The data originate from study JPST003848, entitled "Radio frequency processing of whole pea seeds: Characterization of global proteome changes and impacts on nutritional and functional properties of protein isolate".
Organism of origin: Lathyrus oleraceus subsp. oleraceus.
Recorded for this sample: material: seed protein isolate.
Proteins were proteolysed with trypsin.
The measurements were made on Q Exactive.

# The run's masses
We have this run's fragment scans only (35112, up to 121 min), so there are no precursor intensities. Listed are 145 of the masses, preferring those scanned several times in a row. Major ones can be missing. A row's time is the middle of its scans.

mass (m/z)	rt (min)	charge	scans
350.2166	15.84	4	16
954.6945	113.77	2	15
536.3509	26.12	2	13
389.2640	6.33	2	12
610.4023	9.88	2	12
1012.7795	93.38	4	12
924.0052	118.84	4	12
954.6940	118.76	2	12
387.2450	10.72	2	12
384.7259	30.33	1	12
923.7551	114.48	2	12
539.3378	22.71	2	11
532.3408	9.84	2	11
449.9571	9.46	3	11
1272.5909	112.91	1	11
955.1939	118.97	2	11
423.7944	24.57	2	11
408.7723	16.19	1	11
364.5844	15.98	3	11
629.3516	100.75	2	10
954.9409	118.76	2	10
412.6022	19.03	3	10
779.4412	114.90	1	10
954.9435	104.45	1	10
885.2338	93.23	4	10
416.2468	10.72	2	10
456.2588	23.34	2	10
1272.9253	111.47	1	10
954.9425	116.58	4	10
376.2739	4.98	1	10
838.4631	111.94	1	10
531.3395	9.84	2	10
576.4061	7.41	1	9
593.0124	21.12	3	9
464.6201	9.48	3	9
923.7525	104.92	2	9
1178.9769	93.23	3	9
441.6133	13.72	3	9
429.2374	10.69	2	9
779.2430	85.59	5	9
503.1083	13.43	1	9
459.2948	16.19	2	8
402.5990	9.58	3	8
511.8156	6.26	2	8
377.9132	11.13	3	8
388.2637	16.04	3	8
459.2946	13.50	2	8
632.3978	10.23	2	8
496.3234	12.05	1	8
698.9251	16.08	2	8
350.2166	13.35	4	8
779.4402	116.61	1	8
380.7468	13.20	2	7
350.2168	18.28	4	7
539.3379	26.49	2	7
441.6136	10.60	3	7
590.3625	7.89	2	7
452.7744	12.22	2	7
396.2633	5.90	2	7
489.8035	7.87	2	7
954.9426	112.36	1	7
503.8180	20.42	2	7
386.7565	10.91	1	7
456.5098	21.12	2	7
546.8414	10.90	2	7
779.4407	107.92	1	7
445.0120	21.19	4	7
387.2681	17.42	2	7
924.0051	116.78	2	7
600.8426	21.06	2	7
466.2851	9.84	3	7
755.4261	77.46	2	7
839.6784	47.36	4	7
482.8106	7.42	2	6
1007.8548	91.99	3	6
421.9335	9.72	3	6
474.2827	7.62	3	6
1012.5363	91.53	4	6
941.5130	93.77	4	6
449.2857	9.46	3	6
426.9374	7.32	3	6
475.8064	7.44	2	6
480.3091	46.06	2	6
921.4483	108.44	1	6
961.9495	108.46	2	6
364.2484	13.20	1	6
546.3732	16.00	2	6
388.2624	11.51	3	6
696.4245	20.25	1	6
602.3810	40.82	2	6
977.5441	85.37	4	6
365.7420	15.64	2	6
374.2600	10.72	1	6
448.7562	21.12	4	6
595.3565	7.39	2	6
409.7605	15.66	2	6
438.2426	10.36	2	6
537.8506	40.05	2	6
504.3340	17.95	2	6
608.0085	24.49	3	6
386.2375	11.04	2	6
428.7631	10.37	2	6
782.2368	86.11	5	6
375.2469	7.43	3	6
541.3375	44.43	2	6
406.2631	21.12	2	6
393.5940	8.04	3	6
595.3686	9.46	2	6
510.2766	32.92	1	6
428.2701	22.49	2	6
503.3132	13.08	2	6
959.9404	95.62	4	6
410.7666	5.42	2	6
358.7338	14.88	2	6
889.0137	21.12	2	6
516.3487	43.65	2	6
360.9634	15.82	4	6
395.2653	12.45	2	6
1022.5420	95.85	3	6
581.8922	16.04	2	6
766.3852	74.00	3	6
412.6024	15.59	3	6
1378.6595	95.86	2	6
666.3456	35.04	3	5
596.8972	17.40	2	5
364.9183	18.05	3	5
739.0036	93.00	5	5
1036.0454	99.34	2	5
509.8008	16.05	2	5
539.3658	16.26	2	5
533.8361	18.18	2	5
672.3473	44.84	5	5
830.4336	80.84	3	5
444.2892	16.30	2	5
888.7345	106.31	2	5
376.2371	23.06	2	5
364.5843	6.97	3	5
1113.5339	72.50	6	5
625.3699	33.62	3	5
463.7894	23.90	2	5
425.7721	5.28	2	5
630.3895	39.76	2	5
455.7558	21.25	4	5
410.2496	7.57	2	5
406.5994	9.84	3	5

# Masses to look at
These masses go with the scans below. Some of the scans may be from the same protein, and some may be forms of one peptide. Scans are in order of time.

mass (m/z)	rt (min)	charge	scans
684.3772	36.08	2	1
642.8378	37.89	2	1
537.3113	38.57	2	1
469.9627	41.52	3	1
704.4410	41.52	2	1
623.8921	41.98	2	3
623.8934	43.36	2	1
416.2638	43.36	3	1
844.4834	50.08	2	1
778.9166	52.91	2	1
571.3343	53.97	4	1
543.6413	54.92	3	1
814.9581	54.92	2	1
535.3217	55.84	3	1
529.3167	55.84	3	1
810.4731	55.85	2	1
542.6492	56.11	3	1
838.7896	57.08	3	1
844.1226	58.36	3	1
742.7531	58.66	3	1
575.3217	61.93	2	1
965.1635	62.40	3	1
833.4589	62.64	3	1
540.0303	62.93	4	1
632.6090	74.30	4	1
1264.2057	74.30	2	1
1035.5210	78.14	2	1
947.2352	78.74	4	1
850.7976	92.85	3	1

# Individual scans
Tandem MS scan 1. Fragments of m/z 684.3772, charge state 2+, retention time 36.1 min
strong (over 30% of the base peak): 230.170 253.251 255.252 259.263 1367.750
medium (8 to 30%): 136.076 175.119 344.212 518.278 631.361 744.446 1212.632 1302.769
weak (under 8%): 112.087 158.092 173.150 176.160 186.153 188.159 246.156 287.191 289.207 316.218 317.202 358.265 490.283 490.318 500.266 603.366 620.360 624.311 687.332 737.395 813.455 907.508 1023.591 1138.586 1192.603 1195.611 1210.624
Identified fragments: {"immonium R-17": 112.087, "immonium Y": 136.076, "y1-17": 158.092, "y1": 175.119, "intact tag": 230.170, "y2": 246.156, "a1": 289.207, "b1": 317.202, "a3": 490.283, "b3-18": 500.266, "b3": 518.278, "a4": 603.366, "y5": 624.311, "b4": 631.361, "y6": 737.395, "b5": 744.446, "b6": 907.508, "precursor": 1367.750}
Likeliest peptide: (+229.16)-SNSILYTNAR 99%
From: Actin-interacting protein 1-2 (KIW84_070124, A0A9D4VGM4)

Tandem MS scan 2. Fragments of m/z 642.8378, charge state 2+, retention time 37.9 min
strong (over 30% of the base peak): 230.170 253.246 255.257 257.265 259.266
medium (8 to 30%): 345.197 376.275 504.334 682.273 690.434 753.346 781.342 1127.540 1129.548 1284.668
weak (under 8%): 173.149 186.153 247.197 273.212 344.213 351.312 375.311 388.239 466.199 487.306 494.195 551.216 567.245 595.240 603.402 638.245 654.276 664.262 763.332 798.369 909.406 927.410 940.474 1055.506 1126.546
Identified fragments: {"intact tag": 230.170, "b1": 345.197, "y1": 376.275, "a2": 466.199, "y2-17": 487.306, "b2": 494.195, "y2": 504.334, "a3": 567.245, "b3": 595.240, "y3": 603.402, "a4": 654.276, "b4-18": 664.262, "b4": 682.273, "y4": 690.434, "a5": 753.346, "b5-18": 763.332, "b5": 781.342, "b6": 909.406, "y6": 940.474, "precursor": 1284.668}
Likeliest peptide: [+229.1629]-DC[+45.9877]TSVQK[+229.1629] 90%
From: Probable UDP-arabinopyranose mutase 1 (UPTG, O04300)

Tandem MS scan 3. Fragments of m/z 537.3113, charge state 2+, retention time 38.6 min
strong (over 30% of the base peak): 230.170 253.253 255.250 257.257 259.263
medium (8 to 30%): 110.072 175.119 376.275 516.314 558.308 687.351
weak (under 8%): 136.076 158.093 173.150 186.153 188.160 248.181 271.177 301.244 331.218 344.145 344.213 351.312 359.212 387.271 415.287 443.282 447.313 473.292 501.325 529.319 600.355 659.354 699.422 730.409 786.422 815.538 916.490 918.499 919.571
Identified fragments: {"y1-17": 158.093, "y1": 175.119, "intact tag": 230.170, "y2-17": 271.177, "b1": 344.213, "y3": 387.271, "a2": 415.287, "b2": 443.282, "y4": 516.314, "b3": 558.308, "a4": 659.354, "b4": 687.351, "y6": 730.409, "b5": 786.422}
Likeliest peptide: (+229.16)-NVDEVLR 99%
From: thioredoxin-dependent peroxiredoxin (KIW84_072235, A0A9D4ZWX1)

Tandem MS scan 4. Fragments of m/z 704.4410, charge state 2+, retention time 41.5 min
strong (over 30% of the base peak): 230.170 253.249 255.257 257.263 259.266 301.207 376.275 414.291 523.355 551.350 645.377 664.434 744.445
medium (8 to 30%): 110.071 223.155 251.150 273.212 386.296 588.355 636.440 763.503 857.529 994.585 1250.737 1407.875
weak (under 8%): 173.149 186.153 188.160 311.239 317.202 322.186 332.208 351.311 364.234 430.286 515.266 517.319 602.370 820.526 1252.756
Identified fragments: {"immonium H": 110.071, "LH-28 internal": 223.155, "intact tag": 230.170, "LH internal": 251.150, "a1": 273.212, "b1": 301.207, "LHI internal": 364.234, "y1": 376.275, "a2": 386.296, "b2": 414.291, "a3": 523.355, "b3": 551.350, "y3": 588.355, "a4": 636.440, "y4": 645.377, "b4": 664.434, "y5": 744.445, "b5": 763.503, "b6": 820.526, "y6": 857.529, "y7": 994.585, "precursor": 1407.875}
Likeliest peptide: (+229.16)-ALHIVGPDK(+229.16) 99%
From: thioredoxin-dependent peroxiredoxin (KIW84_072235, A0A9D4ZWX1)

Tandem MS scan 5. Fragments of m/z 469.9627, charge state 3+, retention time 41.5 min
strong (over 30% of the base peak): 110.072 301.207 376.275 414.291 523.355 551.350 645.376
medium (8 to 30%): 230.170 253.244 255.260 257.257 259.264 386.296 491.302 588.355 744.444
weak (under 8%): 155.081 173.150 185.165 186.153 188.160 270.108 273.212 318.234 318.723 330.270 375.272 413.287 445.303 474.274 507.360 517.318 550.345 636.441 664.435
The same neutral mass as scan 4, in a different charge state and at about the same time. Shared peaks include scan 4's b1, b2, b3, b4, y1, y3, y4 and y5.
Identified fragments: {"immonium H": 110.072, "GP internal": 155.081, "intact tag": 230.170, "GPD internal": 270.108, "a1": 273.212, "b1": 301.207, "y1": 376.275, "a2": 386.296, "b2": 414.291, "y2-17": 474.274, "y2": 491.302, "a3": 523.355, "b3": 551.350, "y3": 588.355, "a4": 636.441, "y4": 645.376, "b4": 664.435, "y5": 744.444}
Likeliest peptide: (+229.16)-ALHIVGPDK(+229.16) 99%
From: thioredoxin-dependent peroxiredoxin (KIW84_072235, A0A9D4ZWX1)

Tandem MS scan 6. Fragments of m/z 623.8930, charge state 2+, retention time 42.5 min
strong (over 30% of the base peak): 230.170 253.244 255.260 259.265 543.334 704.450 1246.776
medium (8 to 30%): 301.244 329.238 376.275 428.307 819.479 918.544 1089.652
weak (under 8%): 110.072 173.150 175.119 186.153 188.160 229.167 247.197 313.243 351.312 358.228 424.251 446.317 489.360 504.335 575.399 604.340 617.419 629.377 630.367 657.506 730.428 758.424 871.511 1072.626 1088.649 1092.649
Identified fragments: {"intact tag": 230.170, "a1": 301.244, "b1": 329.238, "y1": 376.275, "b2": 428.307, "y2": 504.335, "b3": 543.334, "y3": 617.419, "b4": 630.367, "y4": 704.450, "y5": 819.479, "b6": 871.511, "y6": 918.544, "precursor": 1246.776}
Likeliest peptide: (+229.16)-VVDSLQK(+229.16) 99%
From: thioredoxin-dependent peroxiredoxin (KIW84_072235, A0A9D4ZWX1)

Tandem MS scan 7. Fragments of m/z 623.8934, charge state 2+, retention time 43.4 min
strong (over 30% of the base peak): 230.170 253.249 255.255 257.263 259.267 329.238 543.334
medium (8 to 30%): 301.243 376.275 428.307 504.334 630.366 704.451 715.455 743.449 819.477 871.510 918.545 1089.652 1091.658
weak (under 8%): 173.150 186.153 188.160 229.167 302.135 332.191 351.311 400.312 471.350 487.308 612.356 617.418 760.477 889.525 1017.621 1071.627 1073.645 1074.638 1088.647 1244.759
The same precursor as scan 6. The peaks in common include scan 6's b4, b6, y1, y2, y3, y4, y5 and y6.
Identified fragments: {"intact tag": 230.170, "a1": 301.243, "VDS internal": 302.135, "b1": 329.238, "y1": 376.275, "a2": 400.312, "b2": 428.307, "y2-17": 487.308, "y2": 504.334, "b3": 543.334, "b4-18": 612.356, "y3": 617.418, "b4": 630.366, "y4": 704.451, "a5": 715.455, "b5": 743.449, "y5": 819.477, "b6": 871.510, "y6": 918.545}
Likeliest peptide: (+229.16)-VVDSLQK(+229.16) 99%
From: thioredoxin-dependent peroxiredoxin (KIW84_072235, A0A9D4ZWX1)

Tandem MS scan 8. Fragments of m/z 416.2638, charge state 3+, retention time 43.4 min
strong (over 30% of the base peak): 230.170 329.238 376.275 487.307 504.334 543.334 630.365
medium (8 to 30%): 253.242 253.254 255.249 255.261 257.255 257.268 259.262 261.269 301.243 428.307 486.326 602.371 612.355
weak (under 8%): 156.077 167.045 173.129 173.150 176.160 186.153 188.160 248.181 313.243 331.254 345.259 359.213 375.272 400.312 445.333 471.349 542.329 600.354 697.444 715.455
The same neutral mass as scan 6, at another charge. Recurring here: that scan's b1, b2, b3, b4, y1 and y2.
Identified fragments: {"intact tag": 230.170, "a1": 301.243, "b1": 329.238, "y1": 376.275, "a2": 400.312, "b2": 428.307, "y2-18": 486.326, "y2-17": 487.307, "y2": 504.334, "b3": 543.334, "a4": 602.371, "b4-18": 612.355, "b4": 630.365}
Likeliest peptide: (+229.16)-VVDSLQK(+229.16) 99%
From: thioredoxin-dependent peroxiredoxin (KIW84_072235, A0A9D4ZWX1)

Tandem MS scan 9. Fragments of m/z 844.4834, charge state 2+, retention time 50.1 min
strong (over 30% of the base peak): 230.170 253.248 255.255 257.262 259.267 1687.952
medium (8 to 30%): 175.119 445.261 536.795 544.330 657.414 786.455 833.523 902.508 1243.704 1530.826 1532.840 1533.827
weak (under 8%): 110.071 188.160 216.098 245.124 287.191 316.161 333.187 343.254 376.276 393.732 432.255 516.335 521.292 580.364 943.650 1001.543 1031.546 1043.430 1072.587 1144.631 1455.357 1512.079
Identified fragments: {"y1": 175.119, "intact tag": 230.170, "y2-17": 245.124, "b1": 287.191, "y3-17": 316.161, "y3": 333.187, "y4": 432.255, "b3": 445.261, "a4": 516.335, "b4": 544.330, "b5": 657.414, "b6": 786.455, "y9": 902.508, "b8": 1001.543, "y10": 1031.546, "b9": 1072.587, "y11": 1144.631, "y12": 1243.704, "precursor": 1687.952}
Likeliest peptide: (+229.16)-GGTVLESQAALVASR 99%
From: ATP phosphoribosyltransferase (KIW84_015875, A0A9D5H1A3)

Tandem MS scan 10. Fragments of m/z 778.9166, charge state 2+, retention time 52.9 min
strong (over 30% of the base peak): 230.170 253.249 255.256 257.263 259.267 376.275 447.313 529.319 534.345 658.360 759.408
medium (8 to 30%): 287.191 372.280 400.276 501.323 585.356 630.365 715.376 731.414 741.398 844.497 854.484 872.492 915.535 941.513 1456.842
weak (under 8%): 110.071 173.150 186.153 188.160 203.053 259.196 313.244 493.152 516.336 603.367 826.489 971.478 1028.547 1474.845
Identified fragments: -
Likeliest peptide: no peptide assigned

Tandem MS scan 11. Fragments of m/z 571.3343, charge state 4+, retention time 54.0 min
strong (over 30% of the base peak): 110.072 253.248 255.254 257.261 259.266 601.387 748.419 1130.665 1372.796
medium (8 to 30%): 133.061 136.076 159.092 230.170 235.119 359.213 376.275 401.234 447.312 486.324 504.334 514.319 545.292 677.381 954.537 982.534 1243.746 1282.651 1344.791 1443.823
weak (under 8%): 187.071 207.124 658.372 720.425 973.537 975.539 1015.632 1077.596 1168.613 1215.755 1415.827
Identified fragments: {"immonium H": 110.072, "immonium W": 159.092, "intact tag": 230.170, "b1": 359.213, "y1": 376.275, "y2": 447.312, "y3-18": 486.324, "y3": 504.334, "b2": 545.292, "y4": 601.387, "b3": 658.372, "b4": 1015.632, "b5": 1130.665, "a6": 1215.755, "b6": 1243.746, "a7": 1344.791, "b7": 1372.796, "a8": 1415.827, "b8": 1443.823}
Likeliest peptide: (+229.16)-EWIK(+229.16)DIEAHTPGAK(+229.16) 99%
From: thioredoxin-dependent peroxiredoxin (KIW84_072235, A0A9D4ZWX1)

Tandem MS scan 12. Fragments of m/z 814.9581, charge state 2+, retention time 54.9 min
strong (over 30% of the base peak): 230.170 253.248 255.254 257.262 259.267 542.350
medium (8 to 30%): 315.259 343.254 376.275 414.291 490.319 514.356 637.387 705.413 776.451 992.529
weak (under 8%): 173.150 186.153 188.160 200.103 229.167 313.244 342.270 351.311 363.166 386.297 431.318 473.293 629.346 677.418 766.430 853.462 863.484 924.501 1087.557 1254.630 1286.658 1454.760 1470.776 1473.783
Identified fragments: {"intact tag": 230.170, "a1": 315.259, "b1": 343.254, "AQY internal": 363.166, "y1": 376.275, "a2": 386.297, "b2": 414.291, "y2-17": 473.293, "y2": 490.319, "a3": 514.356, "b3": 542.350, "y3": 637.387, "a4": 677.418, "b4": 705.413, "y4": 766.430, "b5": 776.451, "y5": 853.462, "b6": 863.484, "y6": 924.501, "b7": 992.529, "y7": 1087.557, "y9": 1286.658}
Likeliest peptide: (+229.16)-IAQYASEFNK(+229.16) 99%
From: thioredoxin-dependent peroxiredoxin (KIW84_072235, A0A9D4ZWX1)

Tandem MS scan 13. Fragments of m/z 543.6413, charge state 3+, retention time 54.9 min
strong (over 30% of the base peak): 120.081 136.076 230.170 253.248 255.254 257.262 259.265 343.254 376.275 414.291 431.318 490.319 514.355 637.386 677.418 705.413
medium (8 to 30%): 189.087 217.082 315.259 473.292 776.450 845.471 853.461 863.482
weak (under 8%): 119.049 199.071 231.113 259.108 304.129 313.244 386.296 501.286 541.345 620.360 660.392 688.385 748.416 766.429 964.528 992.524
The same neutral mass as scan 12, at another charge and at about the same time. Shared peaks include that scan's b5, b6, b7, y1, y2, y3, y4 and y5.
Identified fragments: {"immonium F": 120.081, "immonium Y": 136.076, "SE-28 internal": 189.087, "SE-18 internal": 199.071, "SE internal": 217.082, "intact tag": 230.170, "a1": 315.259, "b1": 343.254, "y1": 376.275, "a2": 386.296, "b2": 414.291, "y2-17": 473.292, "y2": 490.319, "a3": 514.355, "y3-17": 620.360, "y3": 637.386, "a4": 677.418, "b4-17": 688.385, "b4": 705.413, "y4-18": 748.416, "y4": 766.429, "b5": 776.450, "b6-18": 845.471, "y5": 853.461, "b6": 863.482, "a7": 964.528, "b7": 992.524}
Likeliest peptide: (+229.16)-IAQYASEFNK(+229.16) 99%
From: thioredoxin-dependent peroxiredoxin (KIW84_072235, A0A9D4ZWX1)

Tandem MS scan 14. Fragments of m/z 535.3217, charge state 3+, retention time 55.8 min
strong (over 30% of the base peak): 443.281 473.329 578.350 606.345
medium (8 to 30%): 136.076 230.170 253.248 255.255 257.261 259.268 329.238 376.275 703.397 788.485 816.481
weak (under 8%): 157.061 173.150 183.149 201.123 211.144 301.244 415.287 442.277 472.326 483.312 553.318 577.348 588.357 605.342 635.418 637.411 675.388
Identified fragments: {"immonium Y": 136.076, "PI-28 internal": 183.149, "IS internal": 201.123, "PI internal": 211.144, "intact tag": 230.170, "a1": 301.244, "b1": 329.238, "y1": 376.275, "a2": 415.287, "y6-18^2+": 442.277, "b2": 443.281, "y2": 473.329, "a3": 578.350, "y3": 588.357, "b3": 606.345, "y4": 675.388, "b4": 703.397, "a5": 788.485, "b5": 816.481}
Likeliest peptide: (+229.16)-VNYPIISDPK(+229.16) 99%
From: thioredoxin-dependent peroxiredoxin (KIW84_072235, A0A9D4ZWX1)

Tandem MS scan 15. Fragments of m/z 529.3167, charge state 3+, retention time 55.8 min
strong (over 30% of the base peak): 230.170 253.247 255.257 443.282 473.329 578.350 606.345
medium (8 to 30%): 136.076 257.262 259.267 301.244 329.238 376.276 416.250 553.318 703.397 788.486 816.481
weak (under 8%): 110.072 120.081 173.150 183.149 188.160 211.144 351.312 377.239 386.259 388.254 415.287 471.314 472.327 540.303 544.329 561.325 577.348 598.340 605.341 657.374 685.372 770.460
Against scan 14, this peptide measures about 18.01 Da lighter. Shared peaks include that scan's b1, b2, b3, b4, b5, y1 and y2. Moved by the same mass: scan 14's y4 to 657.374.
Identified fragments: {"immonium Y": 136.076, "PI-28 internal": 183.149, "PI internal": 211.144, "intact tag": 230.170, "a1": 301.244, "b1": 329.238, "y1": 376.276, "a2": 415.287, "b2": 443.282, "y2": 473.329, "y3-17": 553.318, "a3": 578.350, "b3": 606.345, "y4": 657.374, "b4": 703.397, "y5": 770.460, "a5": 788.486, "b5": 816.481}
Likeliest peptide: (+229.16)-VNYPIISD(-18.01)PK(+229.16) 70%; or (+229.16)-VNYPIIS(-18.01)DPK(+229.16) 20%
From: thioredoxin-dependent peroxiredoxin (KIW84_072235, A0A9D4ZWX1)

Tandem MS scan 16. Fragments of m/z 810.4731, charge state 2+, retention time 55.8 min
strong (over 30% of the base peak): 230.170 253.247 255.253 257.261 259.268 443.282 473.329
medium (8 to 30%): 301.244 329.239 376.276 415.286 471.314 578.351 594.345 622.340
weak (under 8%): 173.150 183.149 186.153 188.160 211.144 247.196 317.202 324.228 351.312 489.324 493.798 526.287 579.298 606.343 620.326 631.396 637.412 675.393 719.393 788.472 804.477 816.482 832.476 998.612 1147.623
Identified fragments: -
Likeliest peptide: unidentified

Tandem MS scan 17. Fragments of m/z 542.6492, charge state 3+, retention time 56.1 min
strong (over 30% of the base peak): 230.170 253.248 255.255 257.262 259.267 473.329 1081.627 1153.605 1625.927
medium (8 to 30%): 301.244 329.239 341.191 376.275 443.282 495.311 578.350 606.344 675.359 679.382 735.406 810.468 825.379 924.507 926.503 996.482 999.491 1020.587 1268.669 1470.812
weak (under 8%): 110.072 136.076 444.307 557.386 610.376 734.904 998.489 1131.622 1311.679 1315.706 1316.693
Against scan 14, the neutral mass is about 21.98 Da heavier. Recurring here: scan 14's b1, b2, b3, y1 and y2.
Identified fragments: {"immonium Y": 136.076, "intact tag": 230.170, "a1": 301.244, "b1": 329.239, "y1": 376.275, "b2": 443.282, "y2": 473.329, "a3": 578.350, "b3": 606.344, "y7": 1020.587, "b8": 1153.605, "precursor": 1625.927}
Likeliest peptide: (+229.16)-VNYPIISDPK(+229.16), carrying a sodium ion in place of a proton (+21.982 Da) at an undetermined site 90%
From: thioredoxin-dependent peroxiredoxin (KIW84_072235, A0A9D4ZWX1)

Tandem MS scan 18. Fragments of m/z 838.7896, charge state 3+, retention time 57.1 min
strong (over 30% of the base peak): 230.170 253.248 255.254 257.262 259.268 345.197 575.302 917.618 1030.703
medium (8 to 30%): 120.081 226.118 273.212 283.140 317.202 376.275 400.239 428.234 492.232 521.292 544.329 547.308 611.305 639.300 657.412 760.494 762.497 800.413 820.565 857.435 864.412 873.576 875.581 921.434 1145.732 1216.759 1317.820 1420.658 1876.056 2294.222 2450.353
Identified fragments: {"immonium F": 120.081, "intact tag": 230.170, "PQG internal": 283.140, "a1": 317.202, "b1": 345.197, "y1": 376.275, "b2-64": 428.234, "b2": 492.232, "b3-64": 575.302, "a3": 611.305, "b3": 639.300, "b5-64": 800.413, "y3": 820.565, "b6-64": 857.435, "b5": 864.412, "y4": 917.618, "b6": 921.434, "y5": 1030.703, "y6": 1145.732, "y7": 1216.759, "y8": 1317.820, "b11-64": 1420.658, "y13": 1876.056}
Likeliest peptide: (+229.16)-DM(+15.99)FPQGFETADLPSK(+229.16)K(+229.16) 99%
From: thioredoxin-dependent peroxiredoxin (KIW84_072235, A0A9D4ZWX1)

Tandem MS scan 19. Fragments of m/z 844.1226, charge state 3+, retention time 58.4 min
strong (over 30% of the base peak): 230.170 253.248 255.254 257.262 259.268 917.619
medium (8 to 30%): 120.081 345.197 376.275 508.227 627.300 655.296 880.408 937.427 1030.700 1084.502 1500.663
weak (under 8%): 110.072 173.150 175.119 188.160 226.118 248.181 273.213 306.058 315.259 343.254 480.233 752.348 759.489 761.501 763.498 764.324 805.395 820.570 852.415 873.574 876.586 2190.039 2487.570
Compared with scan 18, this peptide measures about 16.00 Da heavier. Recurring here: that scan's b1, y1, y3, y4 and y5. Moved by the same mass: scan 18's b2 to 508.227, b3 to 655.296, b5 to 880.408, b6 to 937.427.
Identified fragments: {"immonium F": 120.081, "intact tag": 230.170, "b1": 345.197, "y1": 376.275, "a2": 480.233, "b2": 508.227, "a3": 627.300, "b3": 655.296, "b4": 752.348, "y3": 820.570, "a5": 852.415, "b5": 880.408, "y4": 917.619, "b6": 937.427, "y5": 1030.700, "b7": 1084.502, "b11": 1500.663}
Likeliest peptide: (+229.16)-DM(+31.99)FPQGFETADLPSK(+229.16)K(+229.16) 90%
From: thioredoxin-dependent peroxiredoxin (KIW84_072235, A0A9D4ZWX1)

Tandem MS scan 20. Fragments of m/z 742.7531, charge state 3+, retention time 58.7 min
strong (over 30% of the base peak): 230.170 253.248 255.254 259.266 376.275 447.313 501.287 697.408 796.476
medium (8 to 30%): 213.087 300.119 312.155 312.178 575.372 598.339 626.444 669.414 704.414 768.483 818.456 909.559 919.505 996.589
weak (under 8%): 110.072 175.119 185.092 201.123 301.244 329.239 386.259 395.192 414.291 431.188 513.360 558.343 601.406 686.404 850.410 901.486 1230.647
Identified fragments: {"SP internal": 185.092, "IS internal": 201.123, "DP internal": 213.087, "intact tag": 230.170, "SPD internal": 300.119, "a1": 301.244, "DPV internal": 312.155, "b1": 329.239, "y1": 376.275, "b2": 386.259, "y2": 447.313, "b3": 501.287, "y3-17": 558.343, "y3": 575.372, "b4": 598.339, "a5": 669.414, "y4-18": 686.404, "b5": 697.408, "y4": 704.414, "a6": 768.483, "b6": 796.476, "y5": 818.456, "y6-18": 901.486, "b7": 909.559, "y6": 919.505, "b8": 996.589, "y9": 1230.647}
Likeliest peptide: (+229.16)-VGDPVVISPDVTNEQAK(+229.16) 99%
From: thioredoxin-dependent peroxiredoxin (KIW84_072235, A0A9D4ZWX1)

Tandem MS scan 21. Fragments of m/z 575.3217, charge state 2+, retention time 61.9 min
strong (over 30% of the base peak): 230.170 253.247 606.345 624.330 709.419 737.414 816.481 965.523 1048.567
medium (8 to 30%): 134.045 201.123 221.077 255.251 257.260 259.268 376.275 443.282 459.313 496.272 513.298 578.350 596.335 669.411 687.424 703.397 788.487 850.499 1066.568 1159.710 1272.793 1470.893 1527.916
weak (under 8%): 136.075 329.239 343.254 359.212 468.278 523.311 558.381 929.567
Relative to scan 14, this peptide measures about 454.31 Da lighter. Recurring here: scan 14's b1, b2, b3, b4 and b5. Shifted by that mass: scan 14's y3 to 134.045 (y1 here), y4 to 221.077 (y2 here).
Identified fragments: {"y1": 134.045, "immonium Y": 136.075, "y2": 221.077, "intact tag": 230.170, "b1": 329.239, "b2": 443.282, "a3": 578.350, "b3": 606.345, "b4": 703.397, "a5": 788.487, "b5": 816.481, "b6": 929.567}
Likeliest peptide: (+229.16)-VNYPIISD 99%
From: thioredoxin-dependent peroxiredoxin (KIW84_072235, A0A9D4ZWX1)

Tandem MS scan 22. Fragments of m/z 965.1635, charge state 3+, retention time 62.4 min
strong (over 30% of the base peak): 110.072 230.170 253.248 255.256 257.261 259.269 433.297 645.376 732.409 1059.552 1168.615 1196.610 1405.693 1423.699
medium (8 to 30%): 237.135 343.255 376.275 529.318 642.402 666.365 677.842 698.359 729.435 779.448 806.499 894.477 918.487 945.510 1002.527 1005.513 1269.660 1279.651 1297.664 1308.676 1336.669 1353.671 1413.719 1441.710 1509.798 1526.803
Identified fragments: {"immonium H": 110.072, "intact tag": 230.170, "b1": 343.255, "y1": 376.275, "y2": 433.297, "b3": 529.318, "b4": 642.402, "y4": 645.376, "b12^2+": 677.842, "b5": 729.435, "y5": 732.409, "y6": 918.487, "b7": 945.510, "b8": 1002.527, "y7": 1005.513, "b9": 1059.552, "a10": 1168.615, "b10": 1196.610, "a11": 1269.660, "b11-18": 1279.651, "b11": 1297.664, "b12-18": 1336.669, "a13": 1413.719, "b13-18": 1423.699, "b13": 1441.710}
Likeliest peptide: (+229.16)-IGELSSEGGHTGSIYAVSWSPDGK(+229.16) via the M+1 peak 99%
From: Actin-interacting protein 1-2 (KIW84_070124, A0A9D4VGM4)

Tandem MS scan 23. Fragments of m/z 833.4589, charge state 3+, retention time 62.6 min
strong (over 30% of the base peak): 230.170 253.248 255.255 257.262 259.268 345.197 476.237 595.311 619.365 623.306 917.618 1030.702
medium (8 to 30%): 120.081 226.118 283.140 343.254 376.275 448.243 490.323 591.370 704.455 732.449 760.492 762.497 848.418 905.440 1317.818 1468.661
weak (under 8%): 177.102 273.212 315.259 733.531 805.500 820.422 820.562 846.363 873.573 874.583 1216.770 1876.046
Relative to scan 18, this peptide measures about 15.99 Da lighter. Shared peaks include that scan's b1, y1, y3, y4, y5, y7, y8 and y13. Moved by the same mass: that scan's b2 to 476.237, b3 to 623.306, b5 to 848.418, b6 to 905.440.
Identified fragments: {"immonium F": 120.081, "PQ internal": 226.118, "intact tag": 230.170, "PQG internal": 283.140, "b1": 345.197, "y1": 376.275, "a2": 448.243, "b2": 476.237, "a3": 595.311, "b3": 623.306, "y2": 733.531, "a5": 820.422, "y3": 820.562, "b5": 848.418, "b6": 905.440, "y4": 917.618, "y5": 1030.702, "y7": 1216.770, "y8": 1317.818, "b11": 1468.661, "y13": 1876.046}
Likeliest peptide: (+229.16)-DMFPQGFETADLPSK(+229.16)K(+229.16) 99%
From: thioredoxin-dependent peroxiredoxin (KIW84_072235, A0A9D4ZWX1)

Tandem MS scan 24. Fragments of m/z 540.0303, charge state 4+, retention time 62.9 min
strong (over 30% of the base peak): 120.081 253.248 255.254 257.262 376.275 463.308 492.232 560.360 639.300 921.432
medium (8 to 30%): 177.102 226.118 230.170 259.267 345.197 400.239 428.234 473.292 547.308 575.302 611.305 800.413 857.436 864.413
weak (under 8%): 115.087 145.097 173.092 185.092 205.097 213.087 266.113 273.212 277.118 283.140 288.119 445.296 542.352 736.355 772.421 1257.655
Relative to scan 18, this peptide measures about 357.25 Da lighter. The peaks in common include that scan's b1, b2, b3, b5, b6 and y1. Moved by the same mass: that scan's y3 to 463.308 (y2 here), y4 to 560.360 (y3 here).
Identified fragments: {"immonium F": 120.081, "TA-28 internal": 145.097, "TA internal": 173.092, "GF-28 internal": 177.102, "PS internal": 185.092, "GF internal": 205.097, "PQ internal": 226.118, "intact tag": 230.170, "FE internal": 277.118, "PQG internal": 283.140, "TAD internal": 288.119, "b1": 345.197, "y1": 376.275, "b2-64": 428.234, "y2-18": 445.296, "y2": 463.308, "b2": 492.232, "y3-18": 542.352, "y3": 560.360, "b3-64": 575.302, "a3": 611.305, "b3": 639.300, "b4": 736.355, "b5-64": 800.413, "b6-64": 857.436, "b5": 864.413, "b6": 921.432}
Likeliest peptide: (+229.16)-DM(+15.99)FPQGFETADLPSK(+229.16) 99%
From: thioredoxin-dependent peroxiredoxin (KIW84_072235, A0A9D4ZWX1)

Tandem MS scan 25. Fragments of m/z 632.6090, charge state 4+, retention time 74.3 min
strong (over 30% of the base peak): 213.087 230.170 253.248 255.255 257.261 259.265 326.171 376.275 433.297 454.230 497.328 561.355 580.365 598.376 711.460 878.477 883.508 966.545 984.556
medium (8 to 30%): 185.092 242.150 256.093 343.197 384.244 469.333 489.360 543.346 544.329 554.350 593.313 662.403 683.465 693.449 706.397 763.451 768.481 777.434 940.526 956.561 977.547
Identified fragments: {"PD-28 internal": 185.092, "PD internal": 213.087, "intact tag": 230.170, "LQ internal": 242.150, "IPD internal": 326.171, "y1": 376.275, "b2": 384.244, "y2": 433.297, "PDLQ internal": 454.230, "a3": 469.333, "b3": 497.328, "y3-18": 543.346, "y3-17": 544.329, "y3": 561.355, "b4-18": 580.365, "b4": 598.376, "y4": 662.403, "a5": 683.465, "b5-18": 693.449, "b5": 711.460, "y5": 763.451, "b6": 768.481, "y6": 878.477, "b7": 883.508, "a8": 956.561, "b8-18": 966.545, "y7": 977.547, "b8": 984.556}
Likeliest peptide: (+229.16)-PGLTIGDTIPDLQVDTTQGK(+229.16) 98%
From: thioredoxin-dependent peroxiredoxin (KIW84_072235, A0A9D4ZWX1)

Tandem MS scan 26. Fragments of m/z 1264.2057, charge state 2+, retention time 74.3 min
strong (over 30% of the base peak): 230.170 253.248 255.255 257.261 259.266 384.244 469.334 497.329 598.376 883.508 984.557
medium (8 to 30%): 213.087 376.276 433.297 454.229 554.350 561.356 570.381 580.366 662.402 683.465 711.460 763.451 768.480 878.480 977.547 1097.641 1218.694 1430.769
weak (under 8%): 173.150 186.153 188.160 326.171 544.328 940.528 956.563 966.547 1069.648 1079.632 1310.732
Same neutral mass as scan 25, in a different charge state and at about the same time. Recurring here: scan 25's b8, y1, y2, y3, y4, y5, y6 and y7.
Identified fragments: {"PD internal": 213.087, "intact tag": 230.170, "IPD internal": 326.171, "y1": 376.276, "b2": 384.244, "y2": 433.297, "PDLQ internal": 454.229, "a3": 469.334, "b3": 497.329, "y3-17": 544.328, "y3": 561.356, "a4": 570.381, "b4-18": 580.366, "b4": 598.376, "y4": 662.402, "a5": 683.465, "b5": 711.460, "y5": 763.451, "b6": 768.480, "y6": 878.480, "b7": 883.508, "a8": 956.563, "b8-18": 966.547, "y7": 977.547, "b8": 984.557, "a9": 1069.648, "b9-18": 1079.632, "b9": 1097.641, "y9": 1218.694, "y11": 1430.769}
Likeliest peptide: (+229.16)-PGLTIGDTIPDLQVDTTQGK(+229.16) 99%
From: thioredoxin-dependent peroxiredoxin (KIW84_072235, A0A9D4ZWX1)

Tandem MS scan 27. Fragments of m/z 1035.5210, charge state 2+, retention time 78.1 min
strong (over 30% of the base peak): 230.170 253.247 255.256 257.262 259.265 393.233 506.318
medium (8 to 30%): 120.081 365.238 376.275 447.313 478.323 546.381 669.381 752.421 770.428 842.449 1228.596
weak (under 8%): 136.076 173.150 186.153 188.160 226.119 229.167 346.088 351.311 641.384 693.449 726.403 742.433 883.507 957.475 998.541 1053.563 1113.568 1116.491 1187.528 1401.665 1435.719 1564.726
Identified fragments: {"immonium F": 120.081, "immonium Y": 136.076, "intact tag": 230.170, "DDD internal": 346.088, "a1": 365.238, "y1": 376.275, "b1": 393.233, "y2": 447.313, "a2": 478.323, "b2": 506.318, "y3": 546.381, "a3": 641.384, "b3": 669.381, "y4": 693.449, "a4": 742.433, "b4-18": 752.421, "b4": 770.428, "y5": 842.449, "b5": 883.507, "y6": 957.475, "b6": 998.541, "b7": 1113.568, "y8": 1187.528, "b8": 1228.596, "y10": 1401.665, "y11": 1564.726}
Likeliest peptide: [+229.1629]-YIYTIDDDC[+45.9877]FVAK[+229.1629] 90%
From: Probable UDP-arabinopyranose mutase 1 (UPTG, O04300)

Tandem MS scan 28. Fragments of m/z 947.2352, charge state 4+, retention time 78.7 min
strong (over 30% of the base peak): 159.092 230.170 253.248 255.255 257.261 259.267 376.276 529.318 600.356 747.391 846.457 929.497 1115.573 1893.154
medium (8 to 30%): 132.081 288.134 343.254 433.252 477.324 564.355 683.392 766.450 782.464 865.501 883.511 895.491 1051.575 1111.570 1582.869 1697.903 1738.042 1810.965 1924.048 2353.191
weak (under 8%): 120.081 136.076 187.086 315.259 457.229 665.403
Identified fragments: {"immonium W": 159.092, "intact tag": 230.170, "TW internal": 288.134, "a1": 315.259, "b1": 343.254, "y1": 376.276, "y2": 477.324, "b3": 529.318, "y3": 564.355, "b4": 600.356, "y4": 665.403, "b5-64": 683.392, "b5": 747.391, "y5": 766.450, "b6-64": 782.464, "b6": 846.457, "b7-64": 883.511, "y6": 895.491, "b7-18": 929.497, "y8": 1111.570, "b8-18": 1115.573, "y10": 1582.869, "y12": 1810.965, "y13": 1924.048}
Likeliest peptide: (+229.16)-LADAM(+15.99)VTWVEAWDEINNNK(+229.16)SEETTSTK(+229.16) 99%
From: Probable UDP-arabinopyranose mutase 1 (UPTG, O04300)

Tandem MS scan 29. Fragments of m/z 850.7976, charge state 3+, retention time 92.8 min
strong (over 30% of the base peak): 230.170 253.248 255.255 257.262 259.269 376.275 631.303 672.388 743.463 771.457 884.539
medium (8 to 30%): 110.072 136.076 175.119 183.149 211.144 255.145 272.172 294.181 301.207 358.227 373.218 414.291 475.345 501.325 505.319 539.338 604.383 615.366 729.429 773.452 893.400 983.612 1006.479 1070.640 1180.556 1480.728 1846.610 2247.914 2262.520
Identified fragments: {"immonium Y": 136.076, "y1": 175.119, "PL-28 internal": 183.149, "PL internal": 211.144, "intact tag": 230.170, "y2-17": 255.145, "y2": 272.172, "b1": 301.207, "y3": 373.218, "b2": 414.291, "b5": 615.366, "y5": 631.303, "b6": 672.388, "a7": 743.463, "b7": 771.457, "b8": 884.539, "y7": 893.400, "b9": 983.612, "y8": 1006.479, "b10": 1070.640, "y12": 1480.728}
Likeliest peptide: (+229.16)-AIGGSGVLVSPLTYIFDEETPR 99%
From: ATP phosphoribosyltransferase (KIW84_015875, A0A9D5H1A3)

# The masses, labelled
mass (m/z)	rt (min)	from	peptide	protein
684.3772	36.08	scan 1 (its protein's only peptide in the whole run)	(+229.16)-SNSILYTNAR	Actin-interacting protein 1-2 (A0A9D4VGM4) (rests on one peptide)
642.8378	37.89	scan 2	[+229.1629]-DC[+45.9877]TSVQK[+229.1629]	UPTG
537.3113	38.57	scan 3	(+229.16)-NVDEVLR	thioredoxin-dependent peroxiredoxin (A0A9D4ZWX1)
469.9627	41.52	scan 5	(+229.16)-ALHIVGPDK(+229.16)	thioredoxin-dependent peroxiredoxin (A0A9D4ZWX1)
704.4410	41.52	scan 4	(+229.16)-ALHIVGPDK(+229.16)	thioredoxin-dependent peroxiredoxin (A0A9D4ZWX1)
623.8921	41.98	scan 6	(+229.16)-VVDSLQK(+229.16)	thioredoxin-dependent peroxiredoxin (A0A9D4ZWX1)
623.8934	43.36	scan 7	(+229.16)-VVDSLQK(+229.16)	thioredoxin-dependent peroxiredoxin (A0A9D4ZWX1)
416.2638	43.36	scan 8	(+229.16)-VVDSLQK(+229.16)	thioredoxin-dependent peroxiredoxin (A0A9D4ZWX1)
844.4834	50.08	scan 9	(+229.16)-GGTVLESQAALVASR	ATP phosphoribosyltransferase (A0A9D5H1A3)
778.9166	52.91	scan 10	unknown	-
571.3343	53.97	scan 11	(+229.16)-EWIK(+229.16)DIEAHTPGAK(+229.16)	thioredoxin-dependent peroxiredoxin (A0A9D4ZWX1)
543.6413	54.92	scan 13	(+229.16)-IAQYASEFNK(+229.16)	thioredoxin-dependent peroxiredoxin (A0A9D4ZWX1)
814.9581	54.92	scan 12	(+229.16)-IAQYASEFNK(+229.16)	thioredoxin-dependent peroxiredoxin (A0A9D4ZWX1)
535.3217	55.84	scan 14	(+229.16)-VNYPIISDPK(+229.16)	thioredoxin-dependent peroxiredoxin (A0A9D4ZWX1)
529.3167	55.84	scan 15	(+229.16)-VNYPIISD(-18.01)PK(+229.16) (site uncertain)	thioredoxin-dependent peroxiredoxin (A0A9D4ZWX1)
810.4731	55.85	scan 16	unknown	-
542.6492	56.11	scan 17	(+229.16)-VNYPIISDPK(+229.16) and a sodium ion in place of a proton (+21.982 Da), position not fixed by the fragments	thioredoxin-dependent peroxiredoxin (A0A9D4ZWX1)
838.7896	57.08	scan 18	(+229.16)-DM(+15.99)FPQGFETADLPSK(+229.16)K(+229.16)	thioredoxin-dependent peroxiredoxin (A0A9D4ZWX1)
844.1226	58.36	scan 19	(+229.16)-DM(+31.99)FPQGFETADLPSK(+229.16)K(+229.16)	thioredoxin-dependent peroxiredoxin (A0A9D4ZWX1)
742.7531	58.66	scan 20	(+229.16)-VGDPVVISPDVTNEQAK(+229.16)	thioredoxin-dependent peroxiredoxin (A0A9D4ZWX1)
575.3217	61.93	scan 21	(+229.16)-VNYPIISD	thioredoxin-dependent peroxiredoxin (A0A9D4ZWX1)
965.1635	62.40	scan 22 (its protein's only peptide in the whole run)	(+229.16)-IGELSSEGGHTGSIYAVSWSPDGK(+229.16) via the M+1 peak	Actin-interacting protein 1-2 (A0A9D4VGM4) (rests on one peptide)
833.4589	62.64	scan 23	(+229.16)-DMFPQGFETADLPSK(+229.16)K(+229.16)	thioredoxin-dependent peroxiredoxin (A0A9D4ZWX1)
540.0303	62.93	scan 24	(+229.16)-DM(+15.99)FPQGFETADLPSK(+229.16)	thioredoxin-dependent peroxiredoxin (A0A9D4ZWX1)
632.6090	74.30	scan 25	(+229.16)-PGLTIGDTIPDLQVDTTQGK(+229.16)	thioredoxin-dependent peroxiredoxin (A0A9D4ZWX1)
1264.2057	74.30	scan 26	(+229.16)-PGLTIGDTIPDLQVDTTQGK(+229.16)	thioredoxin-dependent peroxiredoxin (A0A9D4ZWX1)
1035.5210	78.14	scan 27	[+229.1629]-YIYTIDDDC[+45.9877]FVAK[+229.1629]	UPTG
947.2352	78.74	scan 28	(+229.16)-LADAM(+15.99)VTWVEAWDEINNNK(+229.16)SEETTSTK(+229.16)	UPTG
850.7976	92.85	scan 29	(+229.16)-AIGGSGVLVSPLTYIFDEETPR	ATP phosphoribosyltransferase (A0A9D5H1A3)

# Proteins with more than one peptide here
- Scans 1 and 22: 2 peptides of Actin-interacting protein 1-2 (KIW84_070124, A0A9D4VGM4). These scans cover residues 30-39 and 225-248 of its 307 residues.
- Scans 2, 27 and 28: 3 peptides of Probable UDP-arabinopyranose mutase 1 (UPTG, O04300). These scans cover residues 98-110, 301-307 and 330-356 of its 364 residues.
- Scans 3, 4, 5, 6, 7, 8, 11, 12, 13, 14, 15, 17, 18, 19, 20, 21, 23, 24, 25 and 26: 11 peptides of thioredoxin-dependent peroxiredoxin (KIW84_072235, A0A9D4ZWX1). These scans cover residues 12-31, 63-72, 90-113, 138-146, 161-174 and 188-220 of its 228 residues.
- Scans 9 and 29: 2 peptides of ATP phosphoribosyltransferase (KIW84_015875, A0A9D5H1A3). These scans cover residues 321-335 and 433-454 of its 464 residues.